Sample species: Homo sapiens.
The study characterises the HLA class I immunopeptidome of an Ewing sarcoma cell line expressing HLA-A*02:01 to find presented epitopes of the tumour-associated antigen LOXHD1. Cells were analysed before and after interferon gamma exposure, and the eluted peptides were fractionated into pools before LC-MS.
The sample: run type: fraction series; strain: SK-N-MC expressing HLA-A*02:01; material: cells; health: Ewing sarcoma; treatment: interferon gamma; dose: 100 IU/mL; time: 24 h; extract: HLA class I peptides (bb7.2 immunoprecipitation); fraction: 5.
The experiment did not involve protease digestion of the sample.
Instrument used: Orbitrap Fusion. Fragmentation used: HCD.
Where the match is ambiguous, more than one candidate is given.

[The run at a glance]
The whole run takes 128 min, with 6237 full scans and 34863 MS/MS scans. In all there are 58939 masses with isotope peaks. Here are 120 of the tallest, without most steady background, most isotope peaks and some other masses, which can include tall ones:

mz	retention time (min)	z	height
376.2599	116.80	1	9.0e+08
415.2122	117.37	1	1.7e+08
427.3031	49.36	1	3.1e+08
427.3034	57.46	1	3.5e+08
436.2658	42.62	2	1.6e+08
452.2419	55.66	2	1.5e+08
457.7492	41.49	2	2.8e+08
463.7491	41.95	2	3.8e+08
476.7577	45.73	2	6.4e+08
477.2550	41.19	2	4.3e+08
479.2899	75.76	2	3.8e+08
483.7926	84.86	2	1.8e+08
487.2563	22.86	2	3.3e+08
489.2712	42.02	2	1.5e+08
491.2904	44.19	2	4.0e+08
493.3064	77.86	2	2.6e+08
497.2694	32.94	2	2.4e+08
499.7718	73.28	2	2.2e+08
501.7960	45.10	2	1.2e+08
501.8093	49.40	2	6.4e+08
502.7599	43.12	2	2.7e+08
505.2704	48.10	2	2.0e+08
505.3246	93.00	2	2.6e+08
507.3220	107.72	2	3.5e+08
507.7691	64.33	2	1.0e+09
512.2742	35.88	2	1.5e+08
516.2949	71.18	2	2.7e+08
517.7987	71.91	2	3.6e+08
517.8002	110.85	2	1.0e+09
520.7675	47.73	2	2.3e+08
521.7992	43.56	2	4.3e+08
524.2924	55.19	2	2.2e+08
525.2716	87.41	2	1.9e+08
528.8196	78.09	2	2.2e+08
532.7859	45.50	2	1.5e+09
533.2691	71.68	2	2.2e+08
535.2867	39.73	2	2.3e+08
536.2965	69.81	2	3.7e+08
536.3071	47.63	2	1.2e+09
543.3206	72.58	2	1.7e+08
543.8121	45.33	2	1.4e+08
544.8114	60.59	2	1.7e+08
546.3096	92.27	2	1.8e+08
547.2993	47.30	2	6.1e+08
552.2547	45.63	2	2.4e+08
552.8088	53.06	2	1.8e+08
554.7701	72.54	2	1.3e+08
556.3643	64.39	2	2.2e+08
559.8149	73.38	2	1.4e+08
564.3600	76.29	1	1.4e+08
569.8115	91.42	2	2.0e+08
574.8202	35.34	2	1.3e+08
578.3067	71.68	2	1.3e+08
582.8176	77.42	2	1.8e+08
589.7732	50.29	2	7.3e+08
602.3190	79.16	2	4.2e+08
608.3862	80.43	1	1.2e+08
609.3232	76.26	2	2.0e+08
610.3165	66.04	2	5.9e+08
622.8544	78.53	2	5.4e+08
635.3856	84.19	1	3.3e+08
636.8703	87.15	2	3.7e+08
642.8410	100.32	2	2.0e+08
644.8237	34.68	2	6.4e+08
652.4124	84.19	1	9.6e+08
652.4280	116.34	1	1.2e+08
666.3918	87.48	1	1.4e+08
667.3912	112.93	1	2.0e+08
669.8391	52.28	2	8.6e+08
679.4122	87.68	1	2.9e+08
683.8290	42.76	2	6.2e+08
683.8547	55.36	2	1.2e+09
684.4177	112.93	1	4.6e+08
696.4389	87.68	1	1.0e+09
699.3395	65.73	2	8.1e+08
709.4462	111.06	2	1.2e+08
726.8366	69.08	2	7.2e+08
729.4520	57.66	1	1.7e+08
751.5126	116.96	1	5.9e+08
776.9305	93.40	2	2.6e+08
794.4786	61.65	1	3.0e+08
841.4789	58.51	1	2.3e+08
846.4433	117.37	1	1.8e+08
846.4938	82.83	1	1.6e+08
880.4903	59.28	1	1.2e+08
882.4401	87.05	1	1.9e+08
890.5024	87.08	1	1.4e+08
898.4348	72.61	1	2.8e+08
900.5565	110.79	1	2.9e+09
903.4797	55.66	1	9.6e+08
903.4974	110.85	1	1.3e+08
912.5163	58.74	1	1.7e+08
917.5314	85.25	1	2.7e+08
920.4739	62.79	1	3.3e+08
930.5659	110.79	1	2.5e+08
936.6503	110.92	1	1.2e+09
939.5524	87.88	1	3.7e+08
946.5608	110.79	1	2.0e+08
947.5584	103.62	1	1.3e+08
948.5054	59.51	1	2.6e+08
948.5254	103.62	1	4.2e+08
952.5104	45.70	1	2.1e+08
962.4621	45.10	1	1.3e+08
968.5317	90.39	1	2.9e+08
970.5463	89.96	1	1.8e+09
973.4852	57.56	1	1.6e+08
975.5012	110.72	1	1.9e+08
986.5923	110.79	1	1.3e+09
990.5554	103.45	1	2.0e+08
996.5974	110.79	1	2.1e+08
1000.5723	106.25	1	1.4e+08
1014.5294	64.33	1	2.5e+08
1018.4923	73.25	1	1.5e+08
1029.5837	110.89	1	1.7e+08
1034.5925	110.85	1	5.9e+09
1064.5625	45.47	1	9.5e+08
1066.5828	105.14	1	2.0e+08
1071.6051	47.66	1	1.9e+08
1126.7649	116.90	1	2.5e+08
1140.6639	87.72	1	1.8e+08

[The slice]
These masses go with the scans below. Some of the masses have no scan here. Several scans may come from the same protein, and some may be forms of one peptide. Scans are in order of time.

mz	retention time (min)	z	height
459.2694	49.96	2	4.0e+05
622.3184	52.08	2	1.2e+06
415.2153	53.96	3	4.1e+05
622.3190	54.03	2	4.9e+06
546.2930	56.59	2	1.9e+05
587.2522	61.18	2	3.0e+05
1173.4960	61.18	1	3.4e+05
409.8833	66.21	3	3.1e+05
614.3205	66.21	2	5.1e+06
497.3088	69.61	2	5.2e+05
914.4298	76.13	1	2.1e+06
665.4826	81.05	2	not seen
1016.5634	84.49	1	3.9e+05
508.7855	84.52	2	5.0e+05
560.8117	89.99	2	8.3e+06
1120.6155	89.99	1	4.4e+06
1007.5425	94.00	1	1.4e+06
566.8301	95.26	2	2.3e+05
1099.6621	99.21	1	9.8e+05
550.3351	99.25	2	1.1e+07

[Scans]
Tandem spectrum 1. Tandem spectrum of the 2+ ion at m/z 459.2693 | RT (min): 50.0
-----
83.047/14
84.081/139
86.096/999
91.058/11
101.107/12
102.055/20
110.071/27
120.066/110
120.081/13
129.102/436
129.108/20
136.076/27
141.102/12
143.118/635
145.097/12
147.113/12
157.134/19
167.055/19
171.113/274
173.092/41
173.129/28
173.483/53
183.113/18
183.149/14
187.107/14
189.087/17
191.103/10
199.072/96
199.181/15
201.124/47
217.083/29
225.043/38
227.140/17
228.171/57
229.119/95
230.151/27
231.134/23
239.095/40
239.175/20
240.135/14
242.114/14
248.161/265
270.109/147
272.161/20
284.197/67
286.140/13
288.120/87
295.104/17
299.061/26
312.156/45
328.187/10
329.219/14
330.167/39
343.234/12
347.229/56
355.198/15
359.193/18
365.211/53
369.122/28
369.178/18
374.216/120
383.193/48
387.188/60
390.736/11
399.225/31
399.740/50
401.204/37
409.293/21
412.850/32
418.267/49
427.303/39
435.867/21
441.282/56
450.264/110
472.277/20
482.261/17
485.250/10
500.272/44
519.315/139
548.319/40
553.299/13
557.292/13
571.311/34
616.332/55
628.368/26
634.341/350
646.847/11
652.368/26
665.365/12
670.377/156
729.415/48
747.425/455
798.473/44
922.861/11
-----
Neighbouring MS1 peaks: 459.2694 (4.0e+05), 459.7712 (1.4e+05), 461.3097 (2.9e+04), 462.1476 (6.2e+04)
Top candidate: GLIDTAVKT, probability 0.99
Source protein: DNA-directed RNA polymerase II subunit RPB1 (POLR2A, P24928)
Marked peaks:
86.096 Imm-L/I
143.118 a(2)
747.425 y(7)
634.341 y(6)
171.113 b(2)
248.161 y(2)
670.377 b(7)
270.109 DTA-H2O internal
84.081 Imm-K-NH3
519.315 y(5)
374.216 y(7)(2+)
120.066 y(1)
450.264 p-H2O(2+)
199.072 DT-H2O internal
229.119 ID internal
288.120 DTA internal
284.197 b(3)
387.188 DTAV internal
228.171 VK internal
347.229 y(3)
616.332 y(6)-H2O
365.211 y(7)-H2O(2+)
399.740 b(8)(2+)
418.267 y(4)
729.415 y(7)-H2O
201.124 y(4)-NH3(2+)
312.156 IDT-H2O internal
798.473 b(8)
500.272 b(5)
173.092 TA internal
330.167 IDT internal
401.204 IDTA internal
571.311 b(6)
399.225 b(4)
217.083 DT internal
230.151 y(2)-H2O
652.368 b(7)-H2O
231.134 y(2)-NH3
102.055 y(1)-H2O
472.277 a(5)
272.161 TAV internal
482.261 b(5)-H2O
189.087 DT-CO internal
329.219 y(3)-H2O
553.299 b(6)-H2O
145.097 TA-CO internal
101.107 Imm-K
390.736 b(8)-H2O(2+)

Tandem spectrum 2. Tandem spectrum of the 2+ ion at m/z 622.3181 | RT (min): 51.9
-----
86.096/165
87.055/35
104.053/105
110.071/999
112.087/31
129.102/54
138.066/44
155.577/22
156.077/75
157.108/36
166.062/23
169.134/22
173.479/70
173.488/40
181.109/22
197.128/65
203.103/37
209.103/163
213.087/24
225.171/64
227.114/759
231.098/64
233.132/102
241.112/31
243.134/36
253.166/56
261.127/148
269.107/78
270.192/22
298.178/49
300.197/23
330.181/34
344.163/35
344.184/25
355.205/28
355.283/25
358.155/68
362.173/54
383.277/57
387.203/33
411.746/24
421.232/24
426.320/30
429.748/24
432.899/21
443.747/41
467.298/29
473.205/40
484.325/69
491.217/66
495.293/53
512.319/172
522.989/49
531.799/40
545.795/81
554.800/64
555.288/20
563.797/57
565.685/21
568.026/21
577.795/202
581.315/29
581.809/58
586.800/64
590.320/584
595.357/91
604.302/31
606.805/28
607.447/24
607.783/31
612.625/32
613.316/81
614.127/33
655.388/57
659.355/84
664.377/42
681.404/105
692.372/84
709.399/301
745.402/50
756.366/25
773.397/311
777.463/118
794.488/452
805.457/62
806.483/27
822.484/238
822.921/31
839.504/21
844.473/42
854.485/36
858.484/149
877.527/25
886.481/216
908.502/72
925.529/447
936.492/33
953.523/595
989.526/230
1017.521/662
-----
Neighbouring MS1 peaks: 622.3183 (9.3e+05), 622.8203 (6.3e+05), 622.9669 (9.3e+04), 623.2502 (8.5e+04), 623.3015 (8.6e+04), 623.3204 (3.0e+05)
Top candidate: RLLEM(ox)NLMHA, probability 0.99
Source protein: Clathrin heavy chain 1 (CLTC, Q00610)
Marked peaks:
110.071 Imm-H
227.114 y(2)
1017.521 b(8)
953.523 b(8)-CH4SO
590.320 p-CH4SO(2+)
773.397 b(6)
709.399 b(6)-CH4SO
822.484 b(7)-CH4SO
989.526 a(8)
886.481 b(7)
577.795 b(9)(2+)
512.319 b(4)
86.096 Imm-L/I
209.103 y(2)-H2O
858.484 a(7)
104.053 Imm-M
595.357 b(5)-CH4SO
659.355 b(5)
613.316 p-H2O(2+)
484.325 a(4)
358.155 y(3)
383.277 b(3)
253.166 b(2)-NH3
495.293 b(4)-NH3
745.402 a(6)
443.747 b(7)(2+)
87.055 Imm-N
330.181 b(5)(2+)
387.203 b(6)(2+)
112.087 Imm-R-NH3
355.283 a(3)
756.366 b(6)-NH3
270.192 b(2)

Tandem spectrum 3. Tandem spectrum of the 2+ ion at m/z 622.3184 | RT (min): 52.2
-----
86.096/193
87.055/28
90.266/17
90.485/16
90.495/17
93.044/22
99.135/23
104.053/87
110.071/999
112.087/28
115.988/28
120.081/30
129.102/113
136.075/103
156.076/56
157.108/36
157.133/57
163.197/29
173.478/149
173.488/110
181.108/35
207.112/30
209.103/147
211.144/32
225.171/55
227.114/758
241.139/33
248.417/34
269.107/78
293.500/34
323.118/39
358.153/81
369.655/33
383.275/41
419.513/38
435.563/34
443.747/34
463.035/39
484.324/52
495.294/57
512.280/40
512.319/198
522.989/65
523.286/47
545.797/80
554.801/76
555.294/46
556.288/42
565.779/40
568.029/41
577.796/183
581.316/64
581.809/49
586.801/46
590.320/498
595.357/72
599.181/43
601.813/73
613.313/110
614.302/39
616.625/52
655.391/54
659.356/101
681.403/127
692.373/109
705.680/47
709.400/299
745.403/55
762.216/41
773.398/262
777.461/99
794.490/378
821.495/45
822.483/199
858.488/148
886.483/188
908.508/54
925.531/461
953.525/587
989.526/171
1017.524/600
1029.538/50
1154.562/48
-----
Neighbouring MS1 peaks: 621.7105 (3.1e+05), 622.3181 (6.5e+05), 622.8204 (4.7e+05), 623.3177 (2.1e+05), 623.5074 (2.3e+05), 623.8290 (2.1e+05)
Same precursor as scan 2 and at about the same time. Shared peaks include scan 2's b(5), b(6), b(7), b(7)(2+), b(8), b(9)(2+), y(2) and y(3).
Top candidate: RLLEM(ox)NLMHA, probability 0.99
Source protein: Clathrin heavy chain 1 (CLTC, Q00610)
Marked peaks:
110.071 Imm-H
227.114 y(2)
1017.524 b(8)
953.525 b(8)-CH4SO
590.320 p-CH4SO(2+)
709.400 b(6)-CH4SO
773.398 b(6)
822.483 b(7)-CH4SO
512.319 b(4)
86.096 Imm-L/I
886.483 b(7)
577.796 b(9)(2+)
989.526 a(8)
858.488 a(7)
209.103 y(2)-H2O
613.313 p-H2O(2+)
659.356 b(5)
104.053 Imm-M
358.153 y(3)
595.357 b(5)-CH4SO
495.294 b(4)-NH3
745.403 a(6)
484.324 a(4)
383.275 b(3)
443.747 b(7)(2+)
87.055 Imm-N
112.087 Imm-R-NH3

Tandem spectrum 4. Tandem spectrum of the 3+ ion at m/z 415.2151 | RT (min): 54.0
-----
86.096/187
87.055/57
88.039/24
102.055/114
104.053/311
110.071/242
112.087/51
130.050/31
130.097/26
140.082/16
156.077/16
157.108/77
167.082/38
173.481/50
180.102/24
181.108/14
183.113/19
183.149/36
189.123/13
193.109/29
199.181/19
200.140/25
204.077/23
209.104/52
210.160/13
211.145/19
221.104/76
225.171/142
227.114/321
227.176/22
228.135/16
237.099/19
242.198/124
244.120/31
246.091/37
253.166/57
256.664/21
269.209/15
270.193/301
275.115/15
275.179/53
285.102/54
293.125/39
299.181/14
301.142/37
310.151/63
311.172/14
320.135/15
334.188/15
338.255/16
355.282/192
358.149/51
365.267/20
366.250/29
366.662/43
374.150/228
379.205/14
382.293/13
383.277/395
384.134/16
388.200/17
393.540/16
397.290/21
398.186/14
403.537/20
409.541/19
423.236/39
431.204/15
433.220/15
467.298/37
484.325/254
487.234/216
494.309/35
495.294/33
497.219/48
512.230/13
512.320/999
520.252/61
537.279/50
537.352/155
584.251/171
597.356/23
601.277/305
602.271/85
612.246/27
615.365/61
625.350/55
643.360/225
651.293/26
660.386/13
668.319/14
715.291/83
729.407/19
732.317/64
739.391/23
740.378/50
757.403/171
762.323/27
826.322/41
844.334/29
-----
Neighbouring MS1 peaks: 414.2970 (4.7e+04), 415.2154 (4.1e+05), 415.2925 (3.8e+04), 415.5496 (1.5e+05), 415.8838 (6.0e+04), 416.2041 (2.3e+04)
The same neutral mass as scan 3, at another charge, but 2 min later. A modification may sit on another residue here, which would move the fragments between the two sites. Shared peaks include scan 3's b(3), b(4) and y(2).
Top candidate: RLLEMNLM(ox)HA, probability 0.99
Source protein: Clathrin heavy chain 1 (CLTC, Q00610)
Marked peaks:
512.320 b(4)
383.277 b(3)
227.114 y(2)
104.053 Imm-M
601.277 y(5)
270.193 b(2)
484.325 a(4)
110.071 Imm-H
374.150 y(3)
643.360 b(5)
487.234 y(4)
355.282 a(3)
86.096 Imm-L/I
757.403 b(6)
584.251 y(5)-NH3
242.198 a(2)
102.055 Imm-E
715.291 y(6)-NH3
732.317 y(6)
310.151 y(3)-CH4SO
615.365 a(5)
87.055 Imm-N
253.166 b(2)-NH3
625.350 b(5)-H2O
285.102 M(ox)H internal
209.104 y(2)-H2O
358.149 y(6)-NH3(2+)
112.087 Imm-R-NH3
740.378 b(6)-NH3
537.279 y(5)-CH4SO
366.662 y(6)(2+)
423.236 y(4)-CH4SO
246.091 MN internal
301.142 y(5)(2+)
494.309 b(4)-H2O
495.294 b(4)-NH3
244.120 y(4)(2+)
366.250 b(3)-NH3
844.334 y(7)-NH3
200.140 NL-CO internal
739.391 b(6)-H2O
227.176 LL internal
256.664 b(4)(2+)
365.267 b(3)-H2O
199.181 LL-CO internal
729.407 a(6)
409.541 p-NH3(3+)
228.135 NL internal
379.205 b(6)(2+)
668.319 y(6)-CH4SO
398.186 LM(ox)H internal
512.230 NLM(ox)H internal

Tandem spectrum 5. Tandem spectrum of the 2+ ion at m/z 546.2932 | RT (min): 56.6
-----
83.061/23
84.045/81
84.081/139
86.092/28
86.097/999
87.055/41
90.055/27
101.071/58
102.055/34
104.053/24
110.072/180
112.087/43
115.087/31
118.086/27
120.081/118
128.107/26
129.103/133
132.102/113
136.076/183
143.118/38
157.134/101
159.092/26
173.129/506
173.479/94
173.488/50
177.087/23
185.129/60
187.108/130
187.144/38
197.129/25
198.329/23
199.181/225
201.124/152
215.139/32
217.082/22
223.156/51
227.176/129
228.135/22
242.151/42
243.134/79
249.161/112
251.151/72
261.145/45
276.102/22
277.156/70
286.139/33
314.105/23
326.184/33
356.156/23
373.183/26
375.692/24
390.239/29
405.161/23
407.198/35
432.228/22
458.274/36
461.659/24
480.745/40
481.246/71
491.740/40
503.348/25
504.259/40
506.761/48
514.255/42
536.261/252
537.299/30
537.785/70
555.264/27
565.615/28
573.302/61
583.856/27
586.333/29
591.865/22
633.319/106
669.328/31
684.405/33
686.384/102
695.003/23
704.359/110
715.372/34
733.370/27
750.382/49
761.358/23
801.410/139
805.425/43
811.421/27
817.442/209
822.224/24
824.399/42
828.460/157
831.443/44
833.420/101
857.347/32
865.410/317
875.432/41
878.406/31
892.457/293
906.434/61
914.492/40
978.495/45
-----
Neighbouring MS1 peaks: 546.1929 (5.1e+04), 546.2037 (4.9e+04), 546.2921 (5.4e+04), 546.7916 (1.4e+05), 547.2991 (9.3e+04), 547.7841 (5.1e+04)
Top candidate: LLDSRVM(ox)EL, probability 0.99
Source protein: Exportin-4 (XPO4, Q9C0E2)
Marked peaks:
86.097 Imm-L/I
865.410 y(7)
199.181 a(2)
801.410 y(7)-CH4SO
227.176 b(2)
132.102 y(1)
84.045 Imm-E-H2O
243.134 y(2)-H2O
750.382 y(6)
978.495 y(8)
261.145 y(2)
831.443 b(7)
112.087 Imm-R-NH3
914.492 y(8)-CH4SO
480.745 b(8)(2+)
102.055 Imm-E
684.405 b(6)
104.053 Imm-M
375.692 y(6)(2+)
Probably co-isolated: SLSERIM(ox)QL [z=2] - b(2) 201.124, y(3) 407.198, b(5) 573.302, b(6) 686.384, y(6) 805.425, b(7) 833.420, y(7) 892.457

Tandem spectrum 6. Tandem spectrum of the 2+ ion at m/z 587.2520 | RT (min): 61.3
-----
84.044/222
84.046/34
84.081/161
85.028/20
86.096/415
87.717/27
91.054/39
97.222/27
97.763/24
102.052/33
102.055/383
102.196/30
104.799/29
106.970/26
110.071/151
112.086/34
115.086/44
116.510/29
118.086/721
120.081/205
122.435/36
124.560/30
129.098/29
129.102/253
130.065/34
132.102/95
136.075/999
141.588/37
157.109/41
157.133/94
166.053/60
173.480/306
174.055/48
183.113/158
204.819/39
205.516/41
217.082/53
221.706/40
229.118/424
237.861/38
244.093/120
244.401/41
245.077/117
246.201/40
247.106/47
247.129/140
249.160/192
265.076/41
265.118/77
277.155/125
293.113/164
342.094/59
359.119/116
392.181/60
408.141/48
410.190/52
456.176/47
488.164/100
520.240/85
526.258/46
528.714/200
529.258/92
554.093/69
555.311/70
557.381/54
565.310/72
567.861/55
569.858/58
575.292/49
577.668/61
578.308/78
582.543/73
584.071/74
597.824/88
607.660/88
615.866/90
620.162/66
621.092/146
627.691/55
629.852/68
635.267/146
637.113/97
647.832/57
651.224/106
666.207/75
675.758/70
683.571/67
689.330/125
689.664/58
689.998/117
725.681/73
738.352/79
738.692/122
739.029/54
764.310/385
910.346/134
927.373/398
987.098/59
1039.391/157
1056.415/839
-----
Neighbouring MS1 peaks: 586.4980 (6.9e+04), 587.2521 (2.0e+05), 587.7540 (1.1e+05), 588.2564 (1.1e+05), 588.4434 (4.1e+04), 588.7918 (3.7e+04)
Top candidate: YINEDEYEV, probability 0.99
Source protein: Ubiquitin carboxyl-terminal hydrolase 7 (USP7, Q93009)
Marked peaks:
136.075 Imm-Y
1056.415 b(8)
118.086 y(1)
229.118 y(2)-H2O
86.096 Imm-L/I
927.373 b(7)
764.310 b(6)
102.055 Imm-E
84.044 Imm-E-H2O
249.160 a(2)
293.113 EY internal
1039.391 b(8)-NH3
635.267 b(5)
247.129 y(2)
910.346 b(7)-NH3
277.155 b(2)
244.093 NE internal
245.077 ED internal
359.119 NED internal
488.164 NEDE internal
520.240 b(4)
265.118 EY-CO internal
392.181 y(3)-H2O
217.082 ED-CO internal
410.190 y(3)
408.141 DEY internal

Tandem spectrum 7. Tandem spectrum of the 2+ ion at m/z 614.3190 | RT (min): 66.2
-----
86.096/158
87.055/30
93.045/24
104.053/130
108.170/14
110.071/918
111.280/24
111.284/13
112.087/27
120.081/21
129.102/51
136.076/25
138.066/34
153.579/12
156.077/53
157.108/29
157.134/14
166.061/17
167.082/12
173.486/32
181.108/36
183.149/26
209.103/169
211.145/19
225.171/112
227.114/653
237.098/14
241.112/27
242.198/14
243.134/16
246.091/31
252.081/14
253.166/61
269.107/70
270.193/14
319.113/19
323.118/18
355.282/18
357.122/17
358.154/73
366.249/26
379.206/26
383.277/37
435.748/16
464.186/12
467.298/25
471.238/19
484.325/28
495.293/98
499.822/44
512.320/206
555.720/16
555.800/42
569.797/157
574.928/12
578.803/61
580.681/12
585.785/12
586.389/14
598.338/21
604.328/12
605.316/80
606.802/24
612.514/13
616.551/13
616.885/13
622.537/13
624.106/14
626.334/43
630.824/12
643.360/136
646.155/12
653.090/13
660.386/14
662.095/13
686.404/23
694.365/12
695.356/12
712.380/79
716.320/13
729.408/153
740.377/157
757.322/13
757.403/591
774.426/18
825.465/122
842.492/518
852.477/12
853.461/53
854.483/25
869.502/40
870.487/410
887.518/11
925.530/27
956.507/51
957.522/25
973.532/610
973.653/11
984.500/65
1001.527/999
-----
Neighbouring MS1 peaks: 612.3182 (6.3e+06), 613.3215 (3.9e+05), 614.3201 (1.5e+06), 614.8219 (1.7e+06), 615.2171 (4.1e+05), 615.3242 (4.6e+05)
Relative to scan 2, the neutral mass is about 16.00 Da lighter. Shared peaks include that scan's b(2), b(3), b(4), y(2) and y(3). Moved by the same mass, divided by the ion's charge: that scan's b(5) to 643.360, b(6) to 757.403, b(6)(2+) to 379.206, b(7) to 870.487, b(7)(2+) to 435.748.
Top candidate: RLLEMNLMHA, probability 0.99
Source protein: Clathrin heavy chain 1 (CLTC, Q00610)
Marked peaks:
1001.527 b(8)
110.071 Imm-H
227.114 y(2)
973.532 a(8)
757.403 b(6)
842.492 a(7)
870.487 b(7)
512.320 b(4)
209.103 y(2)-H2O
86.096 Imm-L/I
740.377 b(6)-NH3
569.797 b(9)(2+)
729.408 a(6)
643.360 b(5)
104.053 Imm-M
495.293 b(4)-NH3
605.316 p-H2O(2+)
358.154 y(3)
269.107 MH internal
984.500 b(8)-NH3
253.166 b(2)-NH3
853.461 b(7)-NH3
626.334 b(5)-NH3
383.277 b(3)
246.091 MN internal
87.055 Imm-N
484.325 a(4)
112.087 Imm-R-NH3
241.112 MH-CO internal
366.249 b(3)-NH3
379.206 b(6)(2+)
471.238 y(4)
355.282 a(3)
243.134 LE internal
435.748 b(7)(2+)
270.193 b(2)
242.198 a(2)
716.320 y(6)
852.477 b(7)-H2O

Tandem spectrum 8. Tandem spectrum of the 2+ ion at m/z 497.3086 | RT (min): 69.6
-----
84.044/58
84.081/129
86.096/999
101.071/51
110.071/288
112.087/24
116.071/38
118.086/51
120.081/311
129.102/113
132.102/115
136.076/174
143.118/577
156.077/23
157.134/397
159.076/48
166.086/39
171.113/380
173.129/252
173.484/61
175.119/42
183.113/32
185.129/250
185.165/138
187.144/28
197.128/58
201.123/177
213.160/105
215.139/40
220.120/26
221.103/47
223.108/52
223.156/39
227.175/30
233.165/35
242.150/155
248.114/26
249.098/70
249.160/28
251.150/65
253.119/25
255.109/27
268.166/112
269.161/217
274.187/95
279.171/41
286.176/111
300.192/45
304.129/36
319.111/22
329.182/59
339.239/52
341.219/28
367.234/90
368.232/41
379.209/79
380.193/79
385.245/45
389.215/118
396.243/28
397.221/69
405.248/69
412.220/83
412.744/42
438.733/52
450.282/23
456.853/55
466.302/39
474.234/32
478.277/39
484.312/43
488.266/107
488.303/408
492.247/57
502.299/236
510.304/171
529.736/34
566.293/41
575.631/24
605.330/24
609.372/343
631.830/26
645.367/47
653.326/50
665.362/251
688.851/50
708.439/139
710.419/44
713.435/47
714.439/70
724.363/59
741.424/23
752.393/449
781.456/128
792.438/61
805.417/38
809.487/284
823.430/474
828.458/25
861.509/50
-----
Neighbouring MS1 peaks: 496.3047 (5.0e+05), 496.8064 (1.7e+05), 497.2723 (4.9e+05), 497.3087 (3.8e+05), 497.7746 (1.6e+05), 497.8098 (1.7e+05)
Top candidate: ALTVVIQHL, probability 0.99
Source protein: Microtubule-associated tumor suppressor 1 (MTUS1, Q9ULD2)
Marked peaks:
86.096 Imm-L/I
488.303 p-H2O(2+)
157.134 a(2)
609.372 y(5)
110.071 Imm-H
809.487 y(7)
185.129 b(2)
269.161 y(2)
510.304 y(4)
708.439 y(6)
132.102 y(1)
268.166 b(3)-H2O
286.176 b(3)
367.234 b(4)-H2O
379.209 y(3)-H2O
380.193 y(3)-NH3
405.248 y(7)(2+)
397.221 y(3)
251.150 y(2)-H2O
84.044 Imm-Q-NH3
101.071 Imm-Q
300.192 TVV internal
385.245 b(4)
484.312 b(5)
478.277 VIQH internal
466.302 b(5)-H2O
396.243 y(7)-H2O(2+)
341.219 VIQ internal

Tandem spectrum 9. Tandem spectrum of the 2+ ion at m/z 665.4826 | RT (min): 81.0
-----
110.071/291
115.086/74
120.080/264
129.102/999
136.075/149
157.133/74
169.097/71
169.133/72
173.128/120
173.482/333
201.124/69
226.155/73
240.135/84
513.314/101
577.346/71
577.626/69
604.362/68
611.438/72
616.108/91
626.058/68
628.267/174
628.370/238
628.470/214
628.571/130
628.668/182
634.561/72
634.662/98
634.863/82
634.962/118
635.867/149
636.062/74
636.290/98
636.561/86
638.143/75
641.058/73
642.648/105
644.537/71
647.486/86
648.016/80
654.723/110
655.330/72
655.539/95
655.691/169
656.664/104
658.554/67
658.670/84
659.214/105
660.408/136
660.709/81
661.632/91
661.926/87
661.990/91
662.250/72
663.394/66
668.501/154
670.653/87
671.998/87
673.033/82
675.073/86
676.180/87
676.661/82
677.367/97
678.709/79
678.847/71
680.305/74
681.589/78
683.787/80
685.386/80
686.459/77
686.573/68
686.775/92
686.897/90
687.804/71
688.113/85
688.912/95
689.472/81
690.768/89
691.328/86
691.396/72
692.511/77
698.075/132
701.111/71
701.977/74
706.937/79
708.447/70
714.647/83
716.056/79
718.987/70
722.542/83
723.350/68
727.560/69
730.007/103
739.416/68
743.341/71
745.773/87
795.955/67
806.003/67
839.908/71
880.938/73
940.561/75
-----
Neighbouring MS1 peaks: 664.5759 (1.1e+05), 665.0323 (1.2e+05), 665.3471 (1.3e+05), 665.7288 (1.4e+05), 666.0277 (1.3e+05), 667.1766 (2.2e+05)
Top candidate: none found

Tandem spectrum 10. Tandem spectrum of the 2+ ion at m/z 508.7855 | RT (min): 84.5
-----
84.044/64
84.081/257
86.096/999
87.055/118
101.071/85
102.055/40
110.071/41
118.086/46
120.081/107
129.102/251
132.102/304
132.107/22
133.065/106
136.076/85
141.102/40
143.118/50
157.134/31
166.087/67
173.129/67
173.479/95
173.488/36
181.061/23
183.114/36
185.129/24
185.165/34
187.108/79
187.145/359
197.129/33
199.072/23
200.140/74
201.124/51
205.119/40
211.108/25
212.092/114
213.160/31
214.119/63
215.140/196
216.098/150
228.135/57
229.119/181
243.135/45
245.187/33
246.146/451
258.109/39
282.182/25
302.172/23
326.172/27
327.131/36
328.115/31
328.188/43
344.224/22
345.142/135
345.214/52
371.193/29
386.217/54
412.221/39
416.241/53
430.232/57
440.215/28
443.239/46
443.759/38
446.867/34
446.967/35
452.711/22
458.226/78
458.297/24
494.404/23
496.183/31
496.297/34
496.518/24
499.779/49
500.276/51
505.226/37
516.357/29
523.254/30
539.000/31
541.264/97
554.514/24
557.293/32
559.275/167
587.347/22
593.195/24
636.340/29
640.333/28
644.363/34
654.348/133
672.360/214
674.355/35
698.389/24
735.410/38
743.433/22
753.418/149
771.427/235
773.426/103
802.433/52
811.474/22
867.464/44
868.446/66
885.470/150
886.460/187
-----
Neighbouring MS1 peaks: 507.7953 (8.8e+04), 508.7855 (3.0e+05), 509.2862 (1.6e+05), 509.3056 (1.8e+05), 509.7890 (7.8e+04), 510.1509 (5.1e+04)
Top candidate: TLSQELVNL, probability 0.99
Source protein: Microtubule-associated tumor suppressor 1 (MTUS1, Q9ULD2)
Marked peaks:
86.096 Imm-L/I
246.146 y(2)
187.145 a(2)
132.102 y(1)
771.427 b(7)
672.360 b(6)
215.140 b(2)
229.119 y(2)-NH3
559.275 b(5)
216.098 SQ internal
885.470 b(8)
753.418 b(7)-H2O
345.142 SQE internal
654.348 b(6)-H2O
87.055 Imm-N
541.264 b(5)-H2O
101.071 Imm-Q
458.226 LSQE internal
173.129 LS-CO internal
868.446 b(8)-NH3
84.044 Imm-E-H2O
214.119 VN internal
228.135 y(2)-H2O
430.232 b(4)
802.433 y(7)
345.214 y(3)
201.124 LS internal
500.276 p-NH3(2+)
499.779 p-H2O(2+)
243.135 EL internal
867.464 b(8)-H2O
328.188 y(3)-NH3
102.055 Imm-E
412.221 b(4)-H2O
258.109 QE internal
327.131 SQE-H2O internal
183.114 LS-H2O internal
185.165 LV-CO internal
644.363 a(6)
197.129 b(2)-H2O
213.160 LV internal
371.193 QEL internal
458.297 y(4)
302.172 b(3)
587.347 y(5)
743.433 a(7)

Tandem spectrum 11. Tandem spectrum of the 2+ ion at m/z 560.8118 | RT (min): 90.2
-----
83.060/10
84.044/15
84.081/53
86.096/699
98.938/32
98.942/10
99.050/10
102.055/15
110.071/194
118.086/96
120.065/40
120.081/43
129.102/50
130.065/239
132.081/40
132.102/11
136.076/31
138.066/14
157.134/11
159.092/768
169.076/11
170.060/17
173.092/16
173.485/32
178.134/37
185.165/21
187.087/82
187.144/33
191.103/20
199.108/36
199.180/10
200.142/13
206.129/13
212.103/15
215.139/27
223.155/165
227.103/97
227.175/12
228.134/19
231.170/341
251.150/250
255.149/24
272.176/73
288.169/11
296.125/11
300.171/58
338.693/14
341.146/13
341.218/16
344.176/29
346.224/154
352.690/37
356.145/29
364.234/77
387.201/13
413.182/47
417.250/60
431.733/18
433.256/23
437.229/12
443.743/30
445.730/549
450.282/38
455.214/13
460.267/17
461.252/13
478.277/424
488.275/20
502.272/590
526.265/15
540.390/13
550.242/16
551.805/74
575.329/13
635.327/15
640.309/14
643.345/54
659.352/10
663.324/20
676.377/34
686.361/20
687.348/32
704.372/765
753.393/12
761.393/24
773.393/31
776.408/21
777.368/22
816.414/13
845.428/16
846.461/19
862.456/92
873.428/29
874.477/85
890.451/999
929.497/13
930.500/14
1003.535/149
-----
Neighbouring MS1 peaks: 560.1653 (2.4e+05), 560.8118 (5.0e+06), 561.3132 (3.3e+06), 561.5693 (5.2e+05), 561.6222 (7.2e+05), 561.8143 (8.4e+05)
Top candidate: HLLNPEWLV, probability 0.99
Source protein: Clathrin heavy chain 1 (CLTC, Q00610) (or a close relative)
Marked peaks:
890.451 b(7)
159.092 Imm-W
704.372 b(6)
86.096 Imm-L/I
502.272 b(8)(2+)
445.730 b(7)(2+)
478.277 b(4)
231.170 y(2)
251.150 b(2)
110.071 Imm-H
223.155 a(2)
346.224 b(3)-H2O
1003.535 b(8)
227.103 PE internal
118.086 y(1)
862.456 a(7)
364.234 b(3)
551.805 p-H2O(2+)
272.176 WL-CO internal
417.250 y(3)
300.171 WL internal
643.345 y(5)
413.182 PEW internal
450.282 a(4)
352.690 b(6)(2+)
199.108 PE-CO internal
676.377 a(6)
687.348 b(6)-NH3
344.176 b(6)-NH3(2+)
873.428 b(7)-NH3
686.361 b(6)-H2O
228.134 LN internal
460.267 b(4)-H2O
341.218 LLN internal
84.044 Imm-E-H2O
102.055 Imm-E
526.265 PEWL internal
212.103 NP internal
575.329 b(5)
341.146 NPE internal
461.252 b(4)-NH3
227.175 LL internal
288.169 b(5)(2+)
199.180 LL-CO internal

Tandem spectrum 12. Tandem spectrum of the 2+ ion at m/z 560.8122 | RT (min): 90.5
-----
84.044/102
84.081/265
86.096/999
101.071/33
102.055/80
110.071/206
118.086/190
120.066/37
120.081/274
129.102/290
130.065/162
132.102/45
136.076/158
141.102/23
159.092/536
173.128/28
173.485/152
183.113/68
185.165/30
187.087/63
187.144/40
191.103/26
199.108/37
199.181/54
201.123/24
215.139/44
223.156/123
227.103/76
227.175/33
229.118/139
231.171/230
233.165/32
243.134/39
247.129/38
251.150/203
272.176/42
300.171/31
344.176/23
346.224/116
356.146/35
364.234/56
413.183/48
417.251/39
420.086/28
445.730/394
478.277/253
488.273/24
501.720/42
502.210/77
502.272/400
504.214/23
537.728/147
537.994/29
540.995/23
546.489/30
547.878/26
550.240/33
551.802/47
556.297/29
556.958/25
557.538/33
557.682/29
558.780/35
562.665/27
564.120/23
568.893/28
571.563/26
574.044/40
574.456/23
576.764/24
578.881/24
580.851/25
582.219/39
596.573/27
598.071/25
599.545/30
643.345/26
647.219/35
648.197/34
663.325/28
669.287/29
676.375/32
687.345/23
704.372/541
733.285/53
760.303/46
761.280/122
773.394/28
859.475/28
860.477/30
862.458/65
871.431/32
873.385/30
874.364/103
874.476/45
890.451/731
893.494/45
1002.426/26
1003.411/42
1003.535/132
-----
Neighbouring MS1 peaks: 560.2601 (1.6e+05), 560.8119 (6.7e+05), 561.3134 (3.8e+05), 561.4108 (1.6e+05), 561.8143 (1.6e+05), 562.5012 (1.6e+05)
Same precursor as scan 11 and at about the same time. Shared peaks include scan 11's b(7), b(7)(2+), b(8), b(8)(2+), y(1), y(2), y(3) and y(5).
Top candidate: HLLNPEWLV, probability 0.99
Source protein: Clathrin heavy chain 1 (CLTC, Q00610) (or a close relative)
Marked peaks:
86.096 Imm-L/I
890.451 b(7)
704.372 b(6)
159.092 Imm-W
502.272 b(8)(2+)
445.730 b(7)(2+)
478.277 b(4)
231.171 y(2)
110.071 Imm-H
251.150 b(2)
118.086 y(1)
1003.535 b(8)
223.156 a(2)
346.224 b(3)-H2O
84.044 Imm-E-H2O
102.055 Imm-E
227.103 PE internal
862.458 a(7)
364.234 b(3)
199.181 LL-CO internal
413.183 PEW internal
551.802 p-H2O(2+)
272.176 WL-CO internal
417.251 y(3)
199.108 PE-CO internal
227.175 LL internal
676.375 a(6)
300.171 WL internal
643.345 y(5)
687.345 b(6)-NH3
344.176 b(6)-NH3(2+)

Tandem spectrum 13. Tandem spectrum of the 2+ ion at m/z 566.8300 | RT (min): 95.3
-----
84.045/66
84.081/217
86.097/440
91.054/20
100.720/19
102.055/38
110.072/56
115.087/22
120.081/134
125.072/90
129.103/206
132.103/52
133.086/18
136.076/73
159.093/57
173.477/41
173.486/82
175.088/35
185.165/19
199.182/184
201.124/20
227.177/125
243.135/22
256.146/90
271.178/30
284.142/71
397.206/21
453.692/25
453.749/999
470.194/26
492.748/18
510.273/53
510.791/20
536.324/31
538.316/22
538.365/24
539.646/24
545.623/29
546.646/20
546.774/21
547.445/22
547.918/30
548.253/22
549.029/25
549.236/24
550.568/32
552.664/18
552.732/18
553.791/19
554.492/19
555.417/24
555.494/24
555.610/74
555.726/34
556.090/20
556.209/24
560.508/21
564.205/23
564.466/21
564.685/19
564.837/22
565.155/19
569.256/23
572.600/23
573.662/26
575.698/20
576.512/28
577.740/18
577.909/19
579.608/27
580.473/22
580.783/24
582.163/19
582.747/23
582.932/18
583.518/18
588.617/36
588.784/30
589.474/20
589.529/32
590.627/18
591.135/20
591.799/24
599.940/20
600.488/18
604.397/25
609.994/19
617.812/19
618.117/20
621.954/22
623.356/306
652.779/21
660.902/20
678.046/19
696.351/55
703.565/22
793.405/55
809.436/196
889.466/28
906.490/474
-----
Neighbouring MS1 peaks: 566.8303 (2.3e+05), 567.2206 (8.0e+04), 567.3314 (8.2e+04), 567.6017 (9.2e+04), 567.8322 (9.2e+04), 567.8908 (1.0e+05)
Top candidate: ILPWSTFRL, probability 0.95
Source protein: DNA-directed RNA polymerase II subunit RPB1 (POLR2A, P24928)
Marked peaks:
453.749 y(7)(2+)
906.490 y(7)
86.097 Imm-L/I
623.356 y(5)
809.436 y(6)
199.182 a(2)
120.081 Imm-F
227.177 b(2)
256.146 PW-CO internal
284.142 PW internal
159.093 Imm-W
132.103 y(1)
536.324 y(4)
271.178 y(2)-NH3
889.466 y(7)-NH3

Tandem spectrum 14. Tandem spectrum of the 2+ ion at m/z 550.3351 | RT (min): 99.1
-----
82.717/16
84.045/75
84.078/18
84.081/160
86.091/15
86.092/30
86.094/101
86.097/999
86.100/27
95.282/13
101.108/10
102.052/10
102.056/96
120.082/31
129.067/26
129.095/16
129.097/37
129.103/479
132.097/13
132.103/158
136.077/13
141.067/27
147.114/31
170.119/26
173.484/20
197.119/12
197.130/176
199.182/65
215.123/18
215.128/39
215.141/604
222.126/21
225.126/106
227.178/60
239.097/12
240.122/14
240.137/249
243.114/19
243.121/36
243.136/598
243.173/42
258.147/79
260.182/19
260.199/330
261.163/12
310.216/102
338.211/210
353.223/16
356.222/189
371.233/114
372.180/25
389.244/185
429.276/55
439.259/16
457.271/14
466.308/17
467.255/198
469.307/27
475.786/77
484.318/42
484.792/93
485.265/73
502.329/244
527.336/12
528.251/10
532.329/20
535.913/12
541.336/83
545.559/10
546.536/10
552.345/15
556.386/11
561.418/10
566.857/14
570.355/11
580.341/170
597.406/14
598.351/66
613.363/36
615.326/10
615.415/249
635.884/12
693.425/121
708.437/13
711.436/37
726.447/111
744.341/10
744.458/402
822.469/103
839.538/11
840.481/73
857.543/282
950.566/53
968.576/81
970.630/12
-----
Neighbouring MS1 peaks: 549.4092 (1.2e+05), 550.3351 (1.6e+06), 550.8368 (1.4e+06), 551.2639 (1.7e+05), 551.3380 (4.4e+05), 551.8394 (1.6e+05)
Top candidate: ELIELLEKI, probability 0.99
Source protein: Clathrin heavy chain 1 (CLTC, Q00610) (or a close relative)
Marked peaks:
86.097 Imm-L/I
215.141 a(2)
243.136 b(2)
744.458 y(6)
260.199 y(2)
857.543 y(7)
240.137 EK-H2O internal
615.415 y(5)
502.329 y(4)
338.211 b(3)-H2O
467.255 b(4)-H2O
356.222 b(3)
389.244 y(3)
580.341 b(5)-H2O
84.081 Imm-K-NH3
132.103 y(1)
693.425 b(6)-H2O
371.233 y(3)-H2O
726.447 y(6)-H2O
225.126 b(2)-H2O
822.469 b(7)-H2O
102.056 a(1)
484.792 b(8)(2+)
541.336 p-H2O(2+)
968.576 b(8)
258.147 EK internal
475.786 b(8)-H2O(2+)
84.045 Imm-E-H2O
840.481 b(7)
485.265 b(4)
598.351 b(5)
199.182 LI-CO internal
227.178 LI internal
429.276 y(7)(2+)
950.566 b(8)-H2O
484.318 y(4)-H2O
243.173 y(2)-NH3
711.436 b(6)
469.307 LIEL internal
597.406 y(5)-H2O
457.271 a(4)
970.630 y(8)
839.538 y(7)-H2O
570.355 a(5)
101.108 Imm-K

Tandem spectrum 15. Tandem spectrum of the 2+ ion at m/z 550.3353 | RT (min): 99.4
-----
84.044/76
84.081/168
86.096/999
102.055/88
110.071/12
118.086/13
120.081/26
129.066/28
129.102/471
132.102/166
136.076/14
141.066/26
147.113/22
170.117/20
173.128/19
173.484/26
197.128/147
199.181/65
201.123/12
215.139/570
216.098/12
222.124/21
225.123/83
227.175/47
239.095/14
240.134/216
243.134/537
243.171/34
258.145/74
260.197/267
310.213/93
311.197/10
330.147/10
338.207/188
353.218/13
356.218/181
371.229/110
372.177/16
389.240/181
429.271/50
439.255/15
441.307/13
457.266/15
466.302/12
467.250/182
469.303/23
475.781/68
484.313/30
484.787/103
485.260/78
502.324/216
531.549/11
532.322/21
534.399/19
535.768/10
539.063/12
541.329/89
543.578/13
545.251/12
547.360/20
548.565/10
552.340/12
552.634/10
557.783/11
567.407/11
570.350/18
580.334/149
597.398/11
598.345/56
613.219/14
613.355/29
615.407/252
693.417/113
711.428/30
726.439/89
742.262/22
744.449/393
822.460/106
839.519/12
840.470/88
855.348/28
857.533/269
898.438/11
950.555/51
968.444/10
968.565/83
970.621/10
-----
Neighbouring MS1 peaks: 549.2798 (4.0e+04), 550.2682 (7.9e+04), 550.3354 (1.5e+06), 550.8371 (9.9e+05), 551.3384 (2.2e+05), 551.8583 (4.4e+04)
The same precursor as scan 14 and at about the same time. Recurring here: that scan's y(2), y(3), y(4), y(5), y(6), y(7), y(7)(2+) and y(8).
Top candidate: ELIELLEKI, probability 0.99
Source protein: Clathrin heavy chain 1 (CLTC, Q00610) (or a close relative)
Marked peaks:
86.096 Imm-L/I
215.139 a(2)
243.134 b(2)
744.449 y(6)
857.533 y(7)
260.197 y(2)
615.407 y(5)
502.324 y(4)
240.134 EK-H2O internal
338.207 b(3)-H2O
467.250 b(4)-H2O
389.240 y(3)
356.218 b(3)
84.081 Imm-K-NH3
132.102 y(1)
580.334 b(5)-H2O
693.417 b(6)-H2O
371.229 y(3)-H2O
822.460 b(7)-H2O
484.787 b(8)(2+)
541.329 p-H2O(2+)
726.439 y(6)-H2O
840.470 b(7)
102.055 a(1)
968.565 b(8)
225.123 b(2)-H2O
485.260 b(4)
84.044 Imm-E-H2O
258.145 EK internal
475.781 b(8)-H2O(2+)
199.181 LI-CO internal
598.345 b(5)
950.555 b(8)-H2O
429.271 y(7)(2+)
227.175 LI internal
243.171 y(2)-NH3
711.428 b(6)
484.313 y(4)-H2O
469.303 LIEL internal
570.350 a(5)
457.266 a(4)
839.519 y(7)-H2O
597.398 y(5)-H2O
970.621 y(8)

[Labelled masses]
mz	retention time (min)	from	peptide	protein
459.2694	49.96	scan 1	GLIDTAVKT	POLR2A
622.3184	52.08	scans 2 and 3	RLLEM(ox)NLMHA	CLTC
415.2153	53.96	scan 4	RLLEMNLM(ox)HA	CLTC
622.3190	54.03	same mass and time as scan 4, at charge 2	RLLEMNLM(ox)HA	CLTC
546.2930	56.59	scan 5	LLDSRVM(ox)EL	XPO4
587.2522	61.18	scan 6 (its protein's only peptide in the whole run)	YINEDEYEV	USP7 (rests on one peptide)
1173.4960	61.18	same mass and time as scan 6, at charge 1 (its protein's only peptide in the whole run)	YINEDEYEV	USP7 (rests on one peptide)
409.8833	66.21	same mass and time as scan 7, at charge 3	RLLEMNLMHA	CLTC
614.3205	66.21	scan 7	RLLEMNLMHA	CLTC
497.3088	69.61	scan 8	ALTVVIQHL	MTUS1
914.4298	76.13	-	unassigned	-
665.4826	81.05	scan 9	unassigned	-
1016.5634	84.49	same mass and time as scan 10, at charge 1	TLSQELVNL	MTUS1
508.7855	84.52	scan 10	TLSQELVNL	MTUS1
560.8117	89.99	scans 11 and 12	HLLNPEWLV	CLTC (or a close relative)
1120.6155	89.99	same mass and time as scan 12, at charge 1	HLLNPEWLV	CLTC (or a close relative)
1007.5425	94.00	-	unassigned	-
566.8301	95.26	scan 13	ILPWSTFRL	POLR2A
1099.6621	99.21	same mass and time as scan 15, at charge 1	ELIELLEKI	CLTC (or a close relative)
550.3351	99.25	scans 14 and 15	ELIELLEKI	CLTC (or a close relative)

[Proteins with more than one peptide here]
- Scans 1 and 13: 2 peptides of DNA-directed RNA polymerase II subunit RPB1 (POLR2A, P24928). These scans cover residues 476-484 and 846-854 of its 1970 residues.
- Scans 2, 3, 4, 7, 11, 12, 14 and 15: 3 peptides of Clathrin heavy chain 1 (CLTC, Q00610). These scans cover residues 583-592, 644-652 and 1003-1011 of its 1675 residues. 2 of the peptides could also come from a close relative.
- Scans 8 and 10: 2 peptides of Microtubule-associated tumor suppressor 1 (MTUS1, Q9ULD2). These scans cover residues 935-943 and 956-964 of its 1270 residues.